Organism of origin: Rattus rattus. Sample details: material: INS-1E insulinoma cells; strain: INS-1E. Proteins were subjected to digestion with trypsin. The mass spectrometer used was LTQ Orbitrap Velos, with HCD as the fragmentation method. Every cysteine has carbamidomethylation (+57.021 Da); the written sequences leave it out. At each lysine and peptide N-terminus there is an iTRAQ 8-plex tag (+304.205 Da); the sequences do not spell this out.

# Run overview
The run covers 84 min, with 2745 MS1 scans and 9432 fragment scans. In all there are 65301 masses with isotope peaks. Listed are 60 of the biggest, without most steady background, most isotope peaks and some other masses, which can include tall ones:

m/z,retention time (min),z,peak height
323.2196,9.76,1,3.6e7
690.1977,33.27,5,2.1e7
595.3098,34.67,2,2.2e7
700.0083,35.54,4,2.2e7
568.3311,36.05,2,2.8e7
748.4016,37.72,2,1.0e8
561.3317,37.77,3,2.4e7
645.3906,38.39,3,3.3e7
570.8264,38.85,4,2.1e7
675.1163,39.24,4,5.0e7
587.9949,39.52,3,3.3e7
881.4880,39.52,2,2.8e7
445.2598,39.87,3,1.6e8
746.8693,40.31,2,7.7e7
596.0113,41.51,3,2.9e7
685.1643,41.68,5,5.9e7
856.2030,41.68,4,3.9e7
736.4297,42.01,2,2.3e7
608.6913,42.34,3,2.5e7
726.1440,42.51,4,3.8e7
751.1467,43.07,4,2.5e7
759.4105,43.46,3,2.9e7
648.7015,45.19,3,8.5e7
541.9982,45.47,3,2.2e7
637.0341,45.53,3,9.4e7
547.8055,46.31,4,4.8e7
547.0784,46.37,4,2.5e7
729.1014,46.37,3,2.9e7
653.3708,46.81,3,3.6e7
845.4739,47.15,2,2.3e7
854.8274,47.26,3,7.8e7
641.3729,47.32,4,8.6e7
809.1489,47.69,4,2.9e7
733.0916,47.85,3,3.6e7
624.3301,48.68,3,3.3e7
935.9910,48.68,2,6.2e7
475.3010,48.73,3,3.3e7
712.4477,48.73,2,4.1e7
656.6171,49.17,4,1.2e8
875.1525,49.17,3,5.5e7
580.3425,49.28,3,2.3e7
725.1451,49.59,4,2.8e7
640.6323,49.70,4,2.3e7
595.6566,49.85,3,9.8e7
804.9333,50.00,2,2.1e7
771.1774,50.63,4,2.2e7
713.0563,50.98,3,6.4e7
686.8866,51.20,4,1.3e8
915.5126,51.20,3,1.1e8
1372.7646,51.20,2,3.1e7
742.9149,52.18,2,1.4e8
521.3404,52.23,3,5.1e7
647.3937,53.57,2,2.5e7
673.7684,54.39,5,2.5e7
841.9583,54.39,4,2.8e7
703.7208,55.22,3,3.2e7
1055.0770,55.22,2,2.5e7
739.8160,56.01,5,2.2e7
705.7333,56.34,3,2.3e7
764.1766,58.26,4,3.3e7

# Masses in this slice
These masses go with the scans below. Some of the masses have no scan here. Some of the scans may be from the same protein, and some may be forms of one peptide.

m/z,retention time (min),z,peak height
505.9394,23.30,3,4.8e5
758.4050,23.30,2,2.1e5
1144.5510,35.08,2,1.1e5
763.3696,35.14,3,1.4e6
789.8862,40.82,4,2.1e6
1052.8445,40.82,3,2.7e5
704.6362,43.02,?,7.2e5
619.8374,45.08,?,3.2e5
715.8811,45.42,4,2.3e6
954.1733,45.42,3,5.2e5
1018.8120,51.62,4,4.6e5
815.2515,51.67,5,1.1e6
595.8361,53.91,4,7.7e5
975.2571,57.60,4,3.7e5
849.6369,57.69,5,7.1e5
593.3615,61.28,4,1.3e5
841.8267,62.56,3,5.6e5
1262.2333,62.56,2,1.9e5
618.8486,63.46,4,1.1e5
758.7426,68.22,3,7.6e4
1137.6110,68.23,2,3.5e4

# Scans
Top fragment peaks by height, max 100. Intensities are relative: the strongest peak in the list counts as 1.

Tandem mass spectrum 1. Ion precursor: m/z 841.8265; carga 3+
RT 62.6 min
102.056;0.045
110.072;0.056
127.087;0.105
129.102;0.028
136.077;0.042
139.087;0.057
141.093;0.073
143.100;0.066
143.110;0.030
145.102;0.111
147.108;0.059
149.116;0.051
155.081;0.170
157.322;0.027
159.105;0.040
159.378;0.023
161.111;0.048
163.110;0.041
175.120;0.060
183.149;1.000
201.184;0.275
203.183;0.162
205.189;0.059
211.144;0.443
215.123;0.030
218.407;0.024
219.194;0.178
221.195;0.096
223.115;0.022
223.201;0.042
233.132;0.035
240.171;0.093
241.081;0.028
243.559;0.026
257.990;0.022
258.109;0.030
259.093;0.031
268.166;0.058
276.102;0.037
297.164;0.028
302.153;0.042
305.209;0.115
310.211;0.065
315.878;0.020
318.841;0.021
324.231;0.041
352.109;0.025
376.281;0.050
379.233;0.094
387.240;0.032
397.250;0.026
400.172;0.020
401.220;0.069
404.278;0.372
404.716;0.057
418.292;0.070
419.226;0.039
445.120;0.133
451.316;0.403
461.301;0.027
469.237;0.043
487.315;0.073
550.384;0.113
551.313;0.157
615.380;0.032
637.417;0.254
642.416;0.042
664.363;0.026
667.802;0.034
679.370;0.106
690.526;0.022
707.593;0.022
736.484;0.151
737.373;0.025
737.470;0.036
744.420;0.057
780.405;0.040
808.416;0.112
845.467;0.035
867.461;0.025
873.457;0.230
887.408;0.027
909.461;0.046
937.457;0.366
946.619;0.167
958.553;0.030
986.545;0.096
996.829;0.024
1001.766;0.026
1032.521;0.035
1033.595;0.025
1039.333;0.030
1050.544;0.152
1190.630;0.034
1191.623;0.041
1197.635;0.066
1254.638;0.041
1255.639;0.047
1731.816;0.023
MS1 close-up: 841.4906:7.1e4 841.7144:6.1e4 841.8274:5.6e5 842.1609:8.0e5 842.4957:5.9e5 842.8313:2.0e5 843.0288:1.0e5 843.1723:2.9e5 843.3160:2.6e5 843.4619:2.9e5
Peptide call: VM[+15.9949]QEEIFGPILPIVSVK (confidence 99%)
From: Aldehyde dehydrogenase family 3 member A2 (Aldh3a2, P30839, Rattus norvegicus)
Fragment ions:
ion	m/z
y_1	451.316
y_2	550.384
y_3	637.417
y_4	736.484
y_6	946.619
y_11++	737.470
b_1	404.278
b_2	551.313
b_3	679.370
b_4	808.416
b_5	937.457
b_6	1050.544
b_8	1254.638
y_3-H2O++	310.211
b_2-CH4SO	487.315
b_3-CH4SO	615.380
b_4-CH4SO	744.420
b_5-CH4SO	873.457
b_6-CH4SO	986.545
b_6-H2O	1032.521
b_8-CH4SO	1190.630
a_1	376.281
a_5	909.461
internal-GPI	268.166
internal-FGP	302.153
internal-PIL	324.231
immonium E	102.056
intact tag	305.209
b_8-CH4SO iso1	1191.623
b_8 iso1	1255.639

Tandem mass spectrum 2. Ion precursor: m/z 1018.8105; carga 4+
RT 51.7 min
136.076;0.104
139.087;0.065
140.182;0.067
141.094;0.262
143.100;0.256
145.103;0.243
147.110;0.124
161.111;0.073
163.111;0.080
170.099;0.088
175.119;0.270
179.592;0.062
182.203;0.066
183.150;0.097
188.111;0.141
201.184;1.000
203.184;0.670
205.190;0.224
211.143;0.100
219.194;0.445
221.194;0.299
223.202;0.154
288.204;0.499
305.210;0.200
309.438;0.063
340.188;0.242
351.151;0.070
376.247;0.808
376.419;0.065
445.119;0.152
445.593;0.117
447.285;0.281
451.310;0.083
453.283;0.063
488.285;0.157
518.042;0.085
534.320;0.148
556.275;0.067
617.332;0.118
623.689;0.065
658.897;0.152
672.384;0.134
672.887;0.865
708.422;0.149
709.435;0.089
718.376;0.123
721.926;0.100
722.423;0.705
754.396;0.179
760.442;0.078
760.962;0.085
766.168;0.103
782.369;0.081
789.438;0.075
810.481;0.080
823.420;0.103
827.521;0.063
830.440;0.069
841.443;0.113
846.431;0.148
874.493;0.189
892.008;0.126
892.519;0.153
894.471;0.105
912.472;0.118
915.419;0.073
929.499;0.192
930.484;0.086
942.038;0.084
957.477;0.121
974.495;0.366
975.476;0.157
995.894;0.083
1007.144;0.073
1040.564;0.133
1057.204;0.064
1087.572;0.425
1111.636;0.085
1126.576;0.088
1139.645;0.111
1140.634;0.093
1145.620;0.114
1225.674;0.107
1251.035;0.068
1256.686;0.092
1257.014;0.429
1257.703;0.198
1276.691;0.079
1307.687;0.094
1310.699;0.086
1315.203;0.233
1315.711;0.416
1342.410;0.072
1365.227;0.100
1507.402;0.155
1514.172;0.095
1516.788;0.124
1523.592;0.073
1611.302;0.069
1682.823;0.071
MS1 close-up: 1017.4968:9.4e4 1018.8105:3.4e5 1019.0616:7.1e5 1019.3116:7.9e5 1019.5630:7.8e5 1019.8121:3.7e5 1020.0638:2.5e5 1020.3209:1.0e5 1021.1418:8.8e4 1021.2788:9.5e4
Peptide call: AASGYSAKVPLEVQEADEVKLQQTEAELR (confidence 99%)
From: Valine--tRNA ligase (Vars1, Q04462, Rattus norvegicus)
Fragment ions:
ion	m/z
y_1	175.119
y_2	288.204
y_4	488.285
y_5	617.332
y_6	718.376
y_7	846.431
y_8	974.495
y_9	1087.572
y_10++	760.442
y_12++	874.493
y_17++	1145.620
y_20++	1315.203
b_1	376.247
b_2	447.285
b_3	534.320
b_5	754.396
b_6	841.443
b_7	912.472
b_8++	672.887
b_9++	722.423
b_12++	892.008
b_20+++	995.894
y_8-NH3	957.477
y_19-H2O++	1257.703
b_6-H2O	823.420
b_7-H2O	894.471
internal-PLE	340.188
immonium Y	136.076
intact tag	305.210
b_12++ iso1	892.519
y_20++ iso1	1315.711

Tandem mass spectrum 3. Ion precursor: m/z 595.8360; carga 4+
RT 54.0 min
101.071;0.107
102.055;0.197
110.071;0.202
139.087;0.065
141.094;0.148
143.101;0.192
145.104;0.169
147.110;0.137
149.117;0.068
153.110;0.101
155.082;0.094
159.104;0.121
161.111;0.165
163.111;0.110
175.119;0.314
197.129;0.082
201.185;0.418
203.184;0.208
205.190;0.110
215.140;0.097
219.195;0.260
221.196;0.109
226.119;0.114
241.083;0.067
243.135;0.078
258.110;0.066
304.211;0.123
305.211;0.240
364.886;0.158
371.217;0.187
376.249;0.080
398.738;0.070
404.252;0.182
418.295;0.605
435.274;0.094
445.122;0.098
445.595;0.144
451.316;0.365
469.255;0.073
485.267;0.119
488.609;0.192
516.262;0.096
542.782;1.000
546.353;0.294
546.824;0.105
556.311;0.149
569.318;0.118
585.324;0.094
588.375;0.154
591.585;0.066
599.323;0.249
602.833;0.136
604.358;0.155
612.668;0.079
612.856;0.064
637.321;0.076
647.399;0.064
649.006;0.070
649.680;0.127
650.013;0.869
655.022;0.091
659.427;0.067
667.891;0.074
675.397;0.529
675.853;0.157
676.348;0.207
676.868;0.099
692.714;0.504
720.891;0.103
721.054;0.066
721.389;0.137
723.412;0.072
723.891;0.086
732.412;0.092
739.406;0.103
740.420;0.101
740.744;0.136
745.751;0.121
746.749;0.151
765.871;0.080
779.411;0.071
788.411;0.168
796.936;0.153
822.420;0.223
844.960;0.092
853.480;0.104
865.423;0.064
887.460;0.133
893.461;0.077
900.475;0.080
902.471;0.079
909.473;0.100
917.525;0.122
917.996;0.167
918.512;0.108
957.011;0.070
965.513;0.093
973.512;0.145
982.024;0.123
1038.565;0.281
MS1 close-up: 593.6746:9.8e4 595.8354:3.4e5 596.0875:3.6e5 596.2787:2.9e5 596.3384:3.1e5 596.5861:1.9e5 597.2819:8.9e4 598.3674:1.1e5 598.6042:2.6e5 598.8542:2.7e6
Peptide call: LQEIEELEREAERK (confidence 99%)
From: non-specific serine/threonine protein kinase (Srpk2, A0A8I6GM61, Rattus norvegicus)
Fragment ions:
ion	m/z
y_1	451.316
y_2++	304.211
y_4++	404.252
y_6++	546.824
y_6+++	364.886
y_8++	667.891
y_8+++	445.595
y_9++	732.412
y_9+++	488.609
y_10++	796.936
y_11++	853.480
y_11+++	569.318
y_12++	917.996
y_13++	982.024
y_13+++	655.022
b_1	418.295
b_2	546.353
b_3	675.397
b_5	917.525
b_12++	887.460
b_13++	965.513
y_7-NH3++	602.833
y_9-H2O++	723.412
y_9-NH3++	723.891
y_10-NH3++	788.411
y_11-NH3++	844.960
y_12-NH3++	909.473
y_13-NH3++	973.512
b_13-NH3++	957.011
a_3	647.399
parent-NH3++++	591.585
internal-IEEL	485.267
immonium Q	101.071
immonium E	102.055
intact tag	305.211
y_12++ iso1	918.512

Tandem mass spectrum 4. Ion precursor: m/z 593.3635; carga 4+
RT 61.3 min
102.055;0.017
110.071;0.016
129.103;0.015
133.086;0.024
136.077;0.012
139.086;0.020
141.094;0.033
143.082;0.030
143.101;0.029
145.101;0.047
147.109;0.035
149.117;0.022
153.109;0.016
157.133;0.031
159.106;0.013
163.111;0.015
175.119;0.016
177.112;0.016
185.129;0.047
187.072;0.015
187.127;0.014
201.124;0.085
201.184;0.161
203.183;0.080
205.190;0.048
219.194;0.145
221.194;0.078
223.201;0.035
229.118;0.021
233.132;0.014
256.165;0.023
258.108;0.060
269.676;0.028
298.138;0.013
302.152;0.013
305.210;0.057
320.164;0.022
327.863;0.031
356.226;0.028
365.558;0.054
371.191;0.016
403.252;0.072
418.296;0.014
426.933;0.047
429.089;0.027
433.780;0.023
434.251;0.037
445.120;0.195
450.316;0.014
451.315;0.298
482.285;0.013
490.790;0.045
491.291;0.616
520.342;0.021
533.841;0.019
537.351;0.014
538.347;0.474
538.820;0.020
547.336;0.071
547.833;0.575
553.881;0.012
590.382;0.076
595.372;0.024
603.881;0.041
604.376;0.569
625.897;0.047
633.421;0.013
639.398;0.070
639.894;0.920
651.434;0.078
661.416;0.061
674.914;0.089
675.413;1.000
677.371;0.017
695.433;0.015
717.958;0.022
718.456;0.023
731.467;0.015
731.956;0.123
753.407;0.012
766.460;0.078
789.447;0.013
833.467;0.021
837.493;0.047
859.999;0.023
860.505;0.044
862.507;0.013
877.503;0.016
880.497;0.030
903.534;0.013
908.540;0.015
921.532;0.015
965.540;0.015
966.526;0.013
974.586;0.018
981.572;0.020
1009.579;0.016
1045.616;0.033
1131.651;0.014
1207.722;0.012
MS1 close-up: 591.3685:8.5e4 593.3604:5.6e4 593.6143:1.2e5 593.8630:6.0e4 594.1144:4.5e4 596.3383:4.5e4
Peptide call: EKDILAAIAADLSK (confidence 99%)
From: Aldehyde dehydrogenase family 3 member A2 (Aldh3a2, P30839, Rattus norvegicus)
Fragment ions:
ion	m/z
y_1	451.315
y_2	538.347
y_2++	269.676
y_3	651.434
y_4	766.460
y_5	837.493
y_6	908.540
y_11++	695.433
b_1	434.251
b_2++	433.780
b_3	981.572
b_3++	491.291
b_4++	547.833
b_5++	604.376
b_6++	639.894
b_7++	675.413
b_8++	731.956
b_11++	860.505
y_2-H2O	520.342
y_3-H2O	633.421
b_3-H2O++	482.285
b_5-H2O++	595.372
internal-AA	143.082
internal-LA-CO	157.133
internal-LA	185.129
internal-AD	187.072
internal-LS	201.124
internal-DI	229.118
internal-LAA	256.165
internal-AAD	258.108
internal-IAAD	371.191
internal-KDI	661.416
immonium E	102.055
intact tag	305.210

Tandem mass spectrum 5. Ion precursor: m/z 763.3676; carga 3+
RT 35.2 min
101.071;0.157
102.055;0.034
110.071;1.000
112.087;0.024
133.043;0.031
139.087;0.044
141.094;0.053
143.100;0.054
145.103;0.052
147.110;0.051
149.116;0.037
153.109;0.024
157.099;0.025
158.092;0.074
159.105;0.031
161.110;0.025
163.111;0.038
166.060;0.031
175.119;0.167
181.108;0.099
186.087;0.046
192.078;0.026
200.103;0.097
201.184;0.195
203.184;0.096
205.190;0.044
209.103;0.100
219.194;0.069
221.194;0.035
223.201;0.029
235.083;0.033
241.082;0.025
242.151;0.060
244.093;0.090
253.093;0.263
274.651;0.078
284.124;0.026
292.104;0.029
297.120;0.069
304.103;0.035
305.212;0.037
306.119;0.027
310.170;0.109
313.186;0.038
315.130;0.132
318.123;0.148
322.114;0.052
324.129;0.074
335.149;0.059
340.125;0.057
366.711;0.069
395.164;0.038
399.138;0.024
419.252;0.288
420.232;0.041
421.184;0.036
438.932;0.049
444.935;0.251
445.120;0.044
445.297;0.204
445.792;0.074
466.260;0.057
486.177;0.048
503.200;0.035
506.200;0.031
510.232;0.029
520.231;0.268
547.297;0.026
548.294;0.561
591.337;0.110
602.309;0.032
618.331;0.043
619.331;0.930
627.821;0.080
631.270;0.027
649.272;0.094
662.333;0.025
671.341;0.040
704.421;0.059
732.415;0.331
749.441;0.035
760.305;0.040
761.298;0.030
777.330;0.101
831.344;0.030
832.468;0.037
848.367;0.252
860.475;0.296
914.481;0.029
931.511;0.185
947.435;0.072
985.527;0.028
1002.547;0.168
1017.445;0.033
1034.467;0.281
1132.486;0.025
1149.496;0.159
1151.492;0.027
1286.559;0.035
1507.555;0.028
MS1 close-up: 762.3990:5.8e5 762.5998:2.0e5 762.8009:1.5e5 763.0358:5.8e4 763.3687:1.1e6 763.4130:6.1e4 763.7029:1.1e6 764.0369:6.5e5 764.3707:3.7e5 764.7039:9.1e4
Peptide call: NEAIQAAHDSVAQEGQCR (confidence 99%)
From: Ubiquitin carboxyl-terminal hydrolase isozyme L1 (Uchl1, Q00981, Rattus norvegicus)
Fragment ions:
ion	m/z
y_1	175.119
y_2	335.149
y_4	520.231
y_5	649.272
y_6	777.330
y_7	848.367
y_8	947.435
y_9	1034.467
y_10	1149.496
y_11	1286.559
b_1	419.252
b_2	548.294
b_3	619.331
b_4	732.415
b_5	860.475
b_6	931.511
b_7	1002.547
b_9++	627.821
b_10++	671.341
y_1-NH3	158.092
y_2-NH3	318.123
y_4-NH3	503.200
y_5-H2O	631.270
y_6-NH3	760.305
y_7-NH3	831.344
y_9-NH3	1017.445
y_10-NH3	1132.486
b_3-NH3	602.309
b_6-NH3	914.481
b_7-NH3	985.527
b_10-H2O++	662.333
a_3	591.337
a_4	704.421
internal-AH-CO	181.108
internal-GQ	186.087
internal-QA	200.103
internal-AH	209.103
internal-IQ	242.151
internal-HD	253.093
internal-QEG-H2O	297.120
internal-AIQ	313.186
internal-QEG	315.130
internal-HDS-H2O	322.114
internal-AHD	324.129
internal-HDS	340.125
internal-AAHD	395.164
immonium Q	101.071
immonium E	102.055
immonium H	110.071
immonium R-NH3	112.087
immonium C(cam)	133.043
intact tag	305.212
y_6-NH3 iso1	761.298

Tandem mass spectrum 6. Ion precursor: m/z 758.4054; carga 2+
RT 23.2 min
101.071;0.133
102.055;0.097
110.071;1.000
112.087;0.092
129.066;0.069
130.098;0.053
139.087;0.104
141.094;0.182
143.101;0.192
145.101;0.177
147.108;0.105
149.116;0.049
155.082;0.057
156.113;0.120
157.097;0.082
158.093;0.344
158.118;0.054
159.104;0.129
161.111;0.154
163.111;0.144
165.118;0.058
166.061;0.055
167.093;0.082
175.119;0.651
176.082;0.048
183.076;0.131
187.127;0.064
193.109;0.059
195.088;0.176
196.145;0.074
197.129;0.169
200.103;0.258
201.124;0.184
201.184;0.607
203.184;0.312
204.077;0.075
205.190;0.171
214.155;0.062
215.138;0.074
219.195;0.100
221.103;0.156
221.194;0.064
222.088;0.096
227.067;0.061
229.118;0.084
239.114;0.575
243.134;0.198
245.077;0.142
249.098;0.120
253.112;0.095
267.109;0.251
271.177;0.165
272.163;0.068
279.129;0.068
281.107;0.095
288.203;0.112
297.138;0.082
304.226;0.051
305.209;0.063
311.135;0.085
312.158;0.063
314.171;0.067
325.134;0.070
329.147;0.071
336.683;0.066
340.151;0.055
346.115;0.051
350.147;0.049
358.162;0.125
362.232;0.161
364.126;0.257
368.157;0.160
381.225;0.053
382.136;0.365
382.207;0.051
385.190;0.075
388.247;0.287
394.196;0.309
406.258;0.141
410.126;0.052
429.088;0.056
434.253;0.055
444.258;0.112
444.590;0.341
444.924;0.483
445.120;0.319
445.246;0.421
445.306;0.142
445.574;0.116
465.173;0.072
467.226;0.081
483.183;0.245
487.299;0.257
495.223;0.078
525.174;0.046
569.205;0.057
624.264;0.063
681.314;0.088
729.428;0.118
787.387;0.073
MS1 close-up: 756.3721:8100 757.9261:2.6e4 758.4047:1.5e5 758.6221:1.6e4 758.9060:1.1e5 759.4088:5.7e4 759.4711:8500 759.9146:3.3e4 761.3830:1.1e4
Peptide call: THEDIEAQIR (confidence 99%)
From: Splicing factor 3B subunit 1 (Sf3b1, G3V7T6, Rattus norvegicus)
Fragment ions:
ion	m/z
y_1	175.119
y_2	288.203
y_4	487.299
y_6	729.428
b_1	406.258
b_4	787.387
y_1-NH3	158.093
y_2-NH3	271.177
immonium Q	101.071
immonium E	102.055
immonium H	110.071
immonium R-NH3	112.087
intact tag	305.209

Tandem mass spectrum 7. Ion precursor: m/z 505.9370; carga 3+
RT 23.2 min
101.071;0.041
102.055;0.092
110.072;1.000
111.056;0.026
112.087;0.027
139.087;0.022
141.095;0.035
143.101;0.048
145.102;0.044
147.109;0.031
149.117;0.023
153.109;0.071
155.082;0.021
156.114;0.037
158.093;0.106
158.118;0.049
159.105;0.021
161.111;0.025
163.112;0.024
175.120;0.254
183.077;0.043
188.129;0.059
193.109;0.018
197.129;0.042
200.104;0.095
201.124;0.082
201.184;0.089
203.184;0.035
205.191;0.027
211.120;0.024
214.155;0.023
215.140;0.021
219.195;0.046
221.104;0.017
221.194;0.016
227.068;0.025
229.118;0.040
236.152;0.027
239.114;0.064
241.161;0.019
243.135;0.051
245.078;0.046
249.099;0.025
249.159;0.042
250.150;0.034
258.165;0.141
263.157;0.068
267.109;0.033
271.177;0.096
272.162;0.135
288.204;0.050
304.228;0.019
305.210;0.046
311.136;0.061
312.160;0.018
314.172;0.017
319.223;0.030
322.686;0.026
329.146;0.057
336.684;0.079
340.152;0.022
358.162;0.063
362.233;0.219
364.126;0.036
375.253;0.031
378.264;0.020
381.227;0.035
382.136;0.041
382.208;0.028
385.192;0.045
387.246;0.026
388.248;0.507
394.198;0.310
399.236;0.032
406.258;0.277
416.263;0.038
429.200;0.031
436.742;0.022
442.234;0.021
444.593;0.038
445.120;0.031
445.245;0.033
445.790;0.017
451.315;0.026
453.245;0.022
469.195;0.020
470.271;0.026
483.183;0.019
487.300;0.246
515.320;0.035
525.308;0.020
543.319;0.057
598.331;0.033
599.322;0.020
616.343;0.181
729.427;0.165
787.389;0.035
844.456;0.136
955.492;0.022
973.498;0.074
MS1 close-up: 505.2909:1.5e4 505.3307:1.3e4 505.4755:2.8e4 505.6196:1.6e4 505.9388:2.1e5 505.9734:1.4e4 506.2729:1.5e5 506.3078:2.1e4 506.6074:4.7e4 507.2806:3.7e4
The same neutral mass as scan 6, in a different charge state and at about the same time. Shared peaks include that scan's b_1, b_4, y_1, y_2, y_4 and y_6.
Peptide call: THEDIEAQIR (confidence 99%)
From: Splicing factor 3B subunit 1 (Sf3b1, G3V7T6, Rattus norvegicus)
Fragment ions:
ion	m/z
y_1	175.120
y_2	288.204
y_3	416.263
y_4	487.300
y_5	616.343
y_6	729.427
y_7	844.456
y_8	973.498
b_1	406.258
b_2	543.319
b_2++	272.162
b_3++	336.684
b_4	787.389
b_4++	394.198
y_1-NH3	158.093
y_2-NH3	271.177
y_3-NH3	399.236
y_4-NH3	470.271
y_5-H2O	598.331
y_5-NH3	599.322
y_8-H2O	955.492
b_2-H2O	525.308
b_2-H2O++	263.157
b_4-H2O++	385.192
a_1	378.264
a_2	515.320
internal-AQ	200.104
internal-DI-CO	201.124
internal-IE-CO	215.140
internal-ED-H2O	227.068
internal-DI	229.118
internal-HE-CO	239.114
internal-IE	243.135
internal-ED	245.078
internal-HE-H2O	249.099
internal-HE	267.109
internal-EAQ-H2O	311.136
internal-IEA	314.172
internal-EAQ	329.146
internal-EDI-H2O	340.152
internal-EDI	358.162
internal-HED-H2O	364.126
internal-HED	382.136
internal-DIEA	429.200
internal-IEAQ	442.234
immonium Q	101.071
immonium E	102.055
immonium H	110.072
immonium R-NH3	112.087
intact tag	305.210

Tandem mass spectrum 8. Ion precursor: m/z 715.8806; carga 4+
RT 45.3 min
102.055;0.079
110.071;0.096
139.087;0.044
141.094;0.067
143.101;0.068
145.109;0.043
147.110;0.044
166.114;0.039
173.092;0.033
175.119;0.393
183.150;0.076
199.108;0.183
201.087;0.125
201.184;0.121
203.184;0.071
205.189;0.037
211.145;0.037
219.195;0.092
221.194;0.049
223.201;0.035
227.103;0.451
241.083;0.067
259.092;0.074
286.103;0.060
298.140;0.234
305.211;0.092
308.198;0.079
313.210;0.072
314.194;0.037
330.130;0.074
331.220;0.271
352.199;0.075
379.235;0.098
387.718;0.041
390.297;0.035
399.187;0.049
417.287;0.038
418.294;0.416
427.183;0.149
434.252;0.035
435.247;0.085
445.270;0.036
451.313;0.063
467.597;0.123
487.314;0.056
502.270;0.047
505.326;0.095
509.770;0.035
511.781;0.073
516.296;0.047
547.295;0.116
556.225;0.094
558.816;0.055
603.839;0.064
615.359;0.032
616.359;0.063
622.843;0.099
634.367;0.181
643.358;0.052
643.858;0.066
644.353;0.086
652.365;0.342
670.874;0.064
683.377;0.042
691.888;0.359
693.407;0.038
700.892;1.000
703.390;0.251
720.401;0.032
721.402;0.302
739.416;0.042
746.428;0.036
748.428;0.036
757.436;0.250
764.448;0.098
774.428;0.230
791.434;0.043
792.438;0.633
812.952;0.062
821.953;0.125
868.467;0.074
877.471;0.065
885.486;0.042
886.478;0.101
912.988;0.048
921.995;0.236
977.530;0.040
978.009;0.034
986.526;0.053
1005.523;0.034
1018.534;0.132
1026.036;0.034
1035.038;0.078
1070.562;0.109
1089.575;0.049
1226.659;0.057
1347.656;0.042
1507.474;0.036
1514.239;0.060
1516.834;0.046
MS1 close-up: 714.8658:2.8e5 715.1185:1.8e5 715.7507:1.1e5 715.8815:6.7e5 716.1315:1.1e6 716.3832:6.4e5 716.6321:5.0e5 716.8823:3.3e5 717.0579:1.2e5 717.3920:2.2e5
Peptide call: ISESAPEAEELPPIAHGAPITDRR (confidence 99%)
From: Protein IMPACT (Impact, Q5GFD9, Rattus norvegicus)
Fragment ions:
ion	m/z
y_1	175.119
y_2	331.220
y_2++	166.114
y_4	547.295
y_6	757.436
y_8	885.486
y_9++	511.781
y_11++	603.839
y_12++	652.365
y_12+++	435.247
y_13++	700.892
y_13+++	467.597
y_15++	821.953
y_16++	886.478
y_17++	921.995
y_18++	986.526
y_19++	1035.038
y_20++	1070.562
b_1	418.294
b_2	505.326
b_3	634.367
b_4	721.402
b_5	792.438
b_7	1018.534
b_8	1089.575
b_10	1347.656
y_2-H2O	313.210
y_2-NH3	314.194
y_5-NH3	643.358
y_6-H2O	739.416
y_8-NH3	868.467
y_9-NH3	1005.523
y_12-NH3++	643.858
y_13-H2O++	691.888
y_14-H2O++	748.428
y_15-H2O++	812.952
y_16-H2O++	877.471
y_17-H2O++	912.988
y_18-NH3++	978.009
y_19-H2O++	1026.036
b_2-H2O	487.314
b_3-H2O	616.359
b_4-H2O	703.390
b_5-H2O	774.428
a_1	390.297
a_4	693.407
a_5	764.448
internal-EA-CO	173.092
internal-LP-CO	183.150
internal-PE-CO	199.108
internal-EA	201.087
internal-LP	211.145
internal-PE	227.103
internal-EE-H2O	241.083
internal-EE	259.092
internal-APE	298.140
internal-LPP	308.198
internal-EAE	330.130
internal-PPIA	379.235
internal-PEAE	427.183
internal-PPIAH	516.296
internal-PEAEE	556.225
immonium E	102.055
immonium H	110.071
intact tag	305.211
y_12-NH3++ iso1	644.353

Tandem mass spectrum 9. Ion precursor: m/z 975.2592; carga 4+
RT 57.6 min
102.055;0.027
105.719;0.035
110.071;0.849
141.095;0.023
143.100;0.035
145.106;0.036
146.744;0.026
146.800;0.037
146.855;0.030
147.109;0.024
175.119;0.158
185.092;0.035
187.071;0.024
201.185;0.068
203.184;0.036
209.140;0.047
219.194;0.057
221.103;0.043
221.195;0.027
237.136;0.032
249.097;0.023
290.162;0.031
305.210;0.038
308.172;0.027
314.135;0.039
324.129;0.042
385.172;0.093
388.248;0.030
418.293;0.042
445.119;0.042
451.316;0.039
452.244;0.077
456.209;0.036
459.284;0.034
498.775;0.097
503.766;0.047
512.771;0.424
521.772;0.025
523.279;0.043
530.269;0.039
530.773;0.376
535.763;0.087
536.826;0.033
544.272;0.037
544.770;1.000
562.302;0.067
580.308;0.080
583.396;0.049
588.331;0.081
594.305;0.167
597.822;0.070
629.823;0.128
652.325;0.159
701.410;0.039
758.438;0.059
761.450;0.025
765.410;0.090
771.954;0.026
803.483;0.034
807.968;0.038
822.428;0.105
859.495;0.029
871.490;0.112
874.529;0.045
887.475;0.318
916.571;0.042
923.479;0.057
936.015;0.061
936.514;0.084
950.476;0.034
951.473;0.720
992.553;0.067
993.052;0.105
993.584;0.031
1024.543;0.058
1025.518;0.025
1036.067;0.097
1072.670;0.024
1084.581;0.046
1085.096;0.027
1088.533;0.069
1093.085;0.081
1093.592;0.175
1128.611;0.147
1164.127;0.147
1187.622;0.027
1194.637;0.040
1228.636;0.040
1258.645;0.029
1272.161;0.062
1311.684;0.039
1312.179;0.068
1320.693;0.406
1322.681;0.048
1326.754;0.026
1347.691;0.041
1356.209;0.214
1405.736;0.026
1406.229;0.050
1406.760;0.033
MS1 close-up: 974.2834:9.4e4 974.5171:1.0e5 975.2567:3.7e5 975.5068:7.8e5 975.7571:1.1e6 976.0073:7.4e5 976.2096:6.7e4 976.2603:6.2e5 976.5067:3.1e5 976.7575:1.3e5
Peptide call: M[+15.9949]AEIGEHVAPSEAANSLEQAQAAAERLGYPVLVR (confidence 99%)
From: Multifunctional protein CAD (Cad, A0A8I5ZMM2, Rattus norvegicus)
Fragment ions:
ion	m/z
y_1	175.119
y_5	583.396
y_7	803.483
y_8	916.571
y_9	1072.670
y_9++	536.826
y_14++	771.954
y_16++	871.490
y_17++	936.015
y_18++	992.553
y_19++	1036.067
y_20++	1093.085
y_21++	1128.611
y_22++	1164.127
y_23++	1228.636
y_24++	1272.161
y_25++	1320.693
y_26++	1356.209
y_27++	1405.736
b_1	452.244
b_2	523.279
b_3	652.325
b_4	765.410
b_5	822.428
b_6	951.473
b_7	1088.533
b_7++	544.770
b_8	1187.622
b_8++	594.305
b_9	1258.645
b_9++	629.823
y_12-NH3	1326.754
y_20-NH3++	1084.581
y_25-H2O++	1311.684
y_25-NH3++	1312.179
y_26-NH3++	1347.691
b_2-CH4SO	459.284
b_3-CH4SO	588.331
b_4-CH4SO	701.410
b_5-CH4SO	758.438
b_6-CH4SO	887.475
b_7-CH4SO	1024.543
b_7-H2O++	535.763
b_9-CH4SO	1194.637
a_6	923.479
internal-PS	185.092
internal-GE	187.071
internal-HV-CO	209.140
internal-HV	237.136
internal-HVA	308.172
internal-PSE	314.135
internal-GEH	324.129
internal-APSE	385.172
internal-PSEAA	456.209
immonium E	102.055
immonium H	110.071
intact tag	305.210
y_17++ iso1	936.514
y_18++ iso1	993.052
y_20-NH3++ iso1	1085.096
y_20++ iso1	1093.592
y_27++ iso1	1406.229

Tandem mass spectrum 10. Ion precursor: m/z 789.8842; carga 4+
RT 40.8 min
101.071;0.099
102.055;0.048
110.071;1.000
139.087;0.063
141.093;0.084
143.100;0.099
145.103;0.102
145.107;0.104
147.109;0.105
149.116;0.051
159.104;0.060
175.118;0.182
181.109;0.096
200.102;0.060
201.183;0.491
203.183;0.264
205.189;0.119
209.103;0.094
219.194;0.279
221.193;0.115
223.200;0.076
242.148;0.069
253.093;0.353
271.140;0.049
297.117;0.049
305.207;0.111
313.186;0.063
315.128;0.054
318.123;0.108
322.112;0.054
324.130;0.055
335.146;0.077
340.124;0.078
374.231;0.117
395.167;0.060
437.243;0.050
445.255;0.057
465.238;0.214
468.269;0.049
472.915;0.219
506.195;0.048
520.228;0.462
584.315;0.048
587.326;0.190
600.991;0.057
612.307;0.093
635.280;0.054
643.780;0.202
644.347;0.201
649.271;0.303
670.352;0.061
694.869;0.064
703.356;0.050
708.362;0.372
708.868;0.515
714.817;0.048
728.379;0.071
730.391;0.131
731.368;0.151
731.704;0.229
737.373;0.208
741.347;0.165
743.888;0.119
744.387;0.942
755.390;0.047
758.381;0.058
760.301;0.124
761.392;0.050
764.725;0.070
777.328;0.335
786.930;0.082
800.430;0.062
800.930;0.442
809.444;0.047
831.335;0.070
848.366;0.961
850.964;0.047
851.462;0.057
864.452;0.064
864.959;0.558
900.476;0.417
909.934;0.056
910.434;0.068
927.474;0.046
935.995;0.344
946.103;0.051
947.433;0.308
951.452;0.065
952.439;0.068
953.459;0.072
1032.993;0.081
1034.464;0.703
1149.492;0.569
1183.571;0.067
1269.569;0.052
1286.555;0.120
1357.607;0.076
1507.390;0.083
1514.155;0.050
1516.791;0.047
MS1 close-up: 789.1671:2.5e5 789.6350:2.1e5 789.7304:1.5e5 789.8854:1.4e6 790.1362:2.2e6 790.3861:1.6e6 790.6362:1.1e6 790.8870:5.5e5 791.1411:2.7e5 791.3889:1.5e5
Compared with scan 5, the neutral mass is about 868.43 Da heavier. The peaks in common include that scan's y_4, y_5, y_6, y_7, y_8, y_9, y_10 and y_11.
Peptide call: CFEKNEAIQAAHDSVAQEGQCR (confidence 99%)
From: Ubiquitin carboxyl-terminal hydrolase isozyme L1 (Uchl1, Q00981, Rattus norvegicus)
Fragment ions:
ion	m/z
y_1	175.118
y_2	335.146
y_4	520.228
y_5	649.271
y_6	777.328
y_7	848.366
y_8	947.433
y_9	1034.464
y_10	1149.492
y_11	1286.555
y_11++	643.780
y_13++	714.817
b_1	465.238
b_2	612.307
b_3	741.347
b_4++	587.326
b_5++	644.347
b_6++	708.868
b_7++	744.387
b_8++	800.930
b_9++	864.959
b_10++	900.476
b_11++	935.995
b_13+++	708.362
b_14+++	737.373
y_2-NH3	318.123
y_6-NH3	760.301
y_7-NH3	831.335
b_11-NH3++	927.474
a_1	437.243
a_2	584.315
internal-AH-CO	181.109
internal-QA	200.102
internal-AH	209.103
internal-IQ	242.148
internal-HD	253.093
internal-QAA	271.140
internal-NEA-H2O	297.117
internal-AIQ	313.186
internal-NEA	315.128
internal-HDS-H2O	322.112
internal-AHD	324.130
internal-HDS	340.124
internal-AAHD	395.167
immonium Q	101.071
immonium E	102.055
immonium H	110.071
intact tag	305.207

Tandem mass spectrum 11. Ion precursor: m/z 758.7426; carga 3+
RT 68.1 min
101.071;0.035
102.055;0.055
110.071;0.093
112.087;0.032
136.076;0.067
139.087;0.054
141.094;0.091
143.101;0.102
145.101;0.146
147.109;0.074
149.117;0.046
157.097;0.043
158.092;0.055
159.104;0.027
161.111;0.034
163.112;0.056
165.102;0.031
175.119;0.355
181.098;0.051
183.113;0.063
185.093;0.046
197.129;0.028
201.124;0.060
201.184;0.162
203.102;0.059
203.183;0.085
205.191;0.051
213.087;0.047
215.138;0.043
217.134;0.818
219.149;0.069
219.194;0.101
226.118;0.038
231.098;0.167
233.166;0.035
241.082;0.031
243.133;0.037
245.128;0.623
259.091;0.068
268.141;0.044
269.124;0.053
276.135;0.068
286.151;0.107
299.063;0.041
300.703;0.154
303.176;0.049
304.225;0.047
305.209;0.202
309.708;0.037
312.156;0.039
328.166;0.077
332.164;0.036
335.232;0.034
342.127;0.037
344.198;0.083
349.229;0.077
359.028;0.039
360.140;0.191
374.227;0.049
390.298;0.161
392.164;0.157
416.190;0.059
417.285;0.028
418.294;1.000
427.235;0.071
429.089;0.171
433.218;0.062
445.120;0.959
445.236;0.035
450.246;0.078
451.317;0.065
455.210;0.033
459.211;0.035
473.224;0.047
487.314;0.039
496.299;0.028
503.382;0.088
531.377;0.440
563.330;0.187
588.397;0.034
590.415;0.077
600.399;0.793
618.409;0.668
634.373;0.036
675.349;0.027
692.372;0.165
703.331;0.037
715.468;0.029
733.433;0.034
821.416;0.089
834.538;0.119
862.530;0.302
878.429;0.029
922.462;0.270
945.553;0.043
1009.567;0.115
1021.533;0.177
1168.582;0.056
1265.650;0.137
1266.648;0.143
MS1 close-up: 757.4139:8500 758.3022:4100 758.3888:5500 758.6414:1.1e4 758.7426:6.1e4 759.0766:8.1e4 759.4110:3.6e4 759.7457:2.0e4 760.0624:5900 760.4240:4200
Peptide call: LLSPFM[+15.9949]PFVTEELFQR (confidence 99%)
From: Valine--tRNA ligase (Vars1, Q04462, Rattus norvegicus)
Fragment ions:
ion	m/z
y_1	175.119
y_2	303.176
y_3	450.246
y_4	563.330
y_5	692.372
y_6	821.416
y_7	922.462
y_8	1021.533
y_9	1168.582
y_10	1265.650
b_1	418.294
b_2	531.377
b_3	618.409
b_4	715.468
b_5	862.530
b_6	1009.567
y_1-NH3	158.092
y_2-NH3	286.151
y_3-NH3	433.218
y_5-NH3	675.349
b_3-H2O	600.399
a_1	390.298
a_2	503.382
a_3	590.415
a_5	834.538
internal-SP-CO	157.097
internal-LS-H2O	183.113
internal-SP	185.093
internal-LS	201.124
internal-TE-CO	203.102
internal-TE-H2O	213.087
internal-EL-CO	215.138
internal-PF-CO	217.134
internal-TE	231.098
internal-EE-H2O	241.082
internal-EL	243.133
internal-PF	245.128
internal-EE	259.091
internal-FQ	276.135
internal-SPF	332.164
internal-TEE-H2O	342.127
internal-PFV	344.198
internal-TEE	360.140
internal-PFM[+15.9949]	392.164
internal-VTEE	459.211
internal-TEEL	473.224
internal-PFVTEE	703.331
immonium Q	101.071
immonium E	102.055
immonium R-NH3	112.087
intact tag	305.209
y_10 iso1	1266.648

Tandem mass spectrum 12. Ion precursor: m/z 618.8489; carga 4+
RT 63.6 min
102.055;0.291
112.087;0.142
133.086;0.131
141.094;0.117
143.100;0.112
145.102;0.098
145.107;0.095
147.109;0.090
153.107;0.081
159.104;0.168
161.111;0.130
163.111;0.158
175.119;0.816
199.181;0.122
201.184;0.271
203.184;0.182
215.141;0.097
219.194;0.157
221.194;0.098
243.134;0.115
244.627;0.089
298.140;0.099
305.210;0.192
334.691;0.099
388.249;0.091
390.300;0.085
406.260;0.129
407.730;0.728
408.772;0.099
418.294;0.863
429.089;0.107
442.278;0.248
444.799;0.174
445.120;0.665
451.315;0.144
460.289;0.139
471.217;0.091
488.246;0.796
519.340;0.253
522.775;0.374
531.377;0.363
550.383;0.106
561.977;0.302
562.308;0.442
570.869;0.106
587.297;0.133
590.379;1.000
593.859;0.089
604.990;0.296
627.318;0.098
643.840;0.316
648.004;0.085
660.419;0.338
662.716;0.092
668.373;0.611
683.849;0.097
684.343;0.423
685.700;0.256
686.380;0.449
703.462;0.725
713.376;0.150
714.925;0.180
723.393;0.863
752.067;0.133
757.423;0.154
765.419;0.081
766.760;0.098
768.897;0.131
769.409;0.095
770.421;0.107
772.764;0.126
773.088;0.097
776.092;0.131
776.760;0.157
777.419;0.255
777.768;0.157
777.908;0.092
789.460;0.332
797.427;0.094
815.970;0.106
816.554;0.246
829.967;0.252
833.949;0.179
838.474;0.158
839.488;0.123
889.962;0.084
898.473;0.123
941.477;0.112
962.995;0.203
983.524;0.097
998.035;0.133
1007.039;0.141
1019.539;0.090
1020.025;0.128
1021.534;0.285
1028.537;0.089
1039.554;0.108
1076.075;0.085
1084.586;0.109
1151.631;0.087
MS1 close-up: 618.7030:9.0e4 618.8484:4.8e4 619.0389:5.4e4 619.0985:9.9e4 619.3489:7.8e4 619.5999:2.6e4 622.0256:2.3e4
Peptide call: LLEELQRLETELGRPSER (confidence 99%)
From: SET binding factor 1 (Sbf1, M0RAP5, Rattus norvegicus)
Fragment ions:
ion	m/z
y_1	175.119
y_4	488.246
y_4++	244.627
y_7++	407.730
y_9++	522.775
y_10++	587.297
y_11++	643.840
y_14+++	561.977
y_15+++	604.990
y_16+++	648.004
y_17+++	685.700
b_1	418.294
b_2	531.377
b_3	660.419
b_4	789.460
b_7++	593.859
b_9++	714.925
b_11++	829.967
b_17+++	766.760
y_4-NH3	471.217
y_5-NH3	627.318
y_6-NH3	684.343
y_7-NH3	797.427
y_12-NH3++	713.376
y_14-NH3++	833.949
y_15-NH3++	898.473
y_16-NH3++	962.995
y_17-NH3++	1019.539
a_1	390.300
internal-LE-CO	215.141
internal-LE	243.134
immonium E	102.055
immonium R-NH3	112.087
intact tag	305.210
y_14+++ iso1	562.308
y_17-NH3++ iso1	1020.025

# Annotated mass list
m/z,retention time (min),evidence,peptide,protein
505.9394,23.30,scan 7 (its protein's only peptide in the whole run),THEDIEAQIR,Sf3b1 (rests on one peptide)
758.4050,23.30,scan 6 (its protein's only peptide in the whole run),THEDIEAQIR,Sf3b1 (rests on one peptide)
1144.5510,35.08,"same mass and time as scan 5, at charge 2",NEAIQAAHDSVAQEGQCR,Uchl1
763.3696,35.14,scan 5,NEAIQAAHDSVAQEGQCR,Uchl1
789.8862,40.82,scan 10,CFEKNEAIQAAHDSVAQEGQCR,Uchl1
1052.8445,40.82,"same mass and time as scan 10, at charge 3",CFEKNEAIQAAHDSVAQEGQCR,Uchl1
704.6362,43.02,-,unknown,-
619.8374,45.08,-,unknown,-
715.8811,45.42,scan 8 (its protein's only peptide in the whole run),ISESAPEAEELPPIAHGAPITDRR,Impact (rests on one peptide)
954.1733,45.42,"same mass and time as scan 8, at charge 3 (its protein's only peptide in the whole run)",ISESAPEAEELPPIAHGAPITDRR,Impact (rests on one peptide)
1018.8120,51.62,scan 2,AASGYSAKVPLEVQEADEVKLQQTEAELR,Vars1
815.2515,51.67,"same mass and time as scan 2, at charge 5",AASGYSAKVPLEVQEADEVKLQQTEAELR,Vars1
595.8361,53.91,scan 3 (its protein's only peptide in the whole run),LQEIEELEREAERK,Srpk2 (rests on one peptide)
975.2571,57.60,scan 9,M[+15.9949]AEIGEHVAPSEAANSLEQAQAAAERLGYPVLVR,Cad
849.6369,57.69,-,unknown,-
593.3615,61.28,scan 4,EKDILAAIAADLSK,Aldh3a2
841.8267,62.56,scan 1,VM[+15.9949]QEEIFGPILPIVSVK,Aldh3a2
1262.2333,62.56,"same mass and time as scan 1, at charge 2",VM[+15.9949]QEEIFGPILPIVSVK,Aldh3a2
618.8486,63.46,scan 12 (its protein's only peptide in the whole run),LLEELQRLETELGRPSER,Sbf1 (rests on one peptide)
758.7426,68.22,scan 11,LLSPFM[+15.9949]PFVTEELFQR,Vars1
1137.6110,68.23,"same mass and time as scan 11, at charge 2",LLSPFM[+15.9949]PFVTEELFQR,Vars1

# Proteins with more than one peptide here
- Scans 1 and 4: 2 peptides of Aldehyde dehydrogenase family 3 member A2 (Aldh3a2, P30839, Rattus norvegicus). These scans cover residues 38-51 and 327-343 of its 484 residues.
- Scans 2 and 11: 2 peptides of Valine--tRNA ligase (Vars1, Q04462, Rattus norvegicus). These scans cover residues 1059-1074 and 1223-1251 of its 1264 residues.
- Scans 5 and 10: 2 peptides of Ubiquitin carboxyl-terminal hydrolase isozyme L1 (Uchl1, Q00981, Rattus norvegicus). These scans cover residues 132-153 of its 223 residues.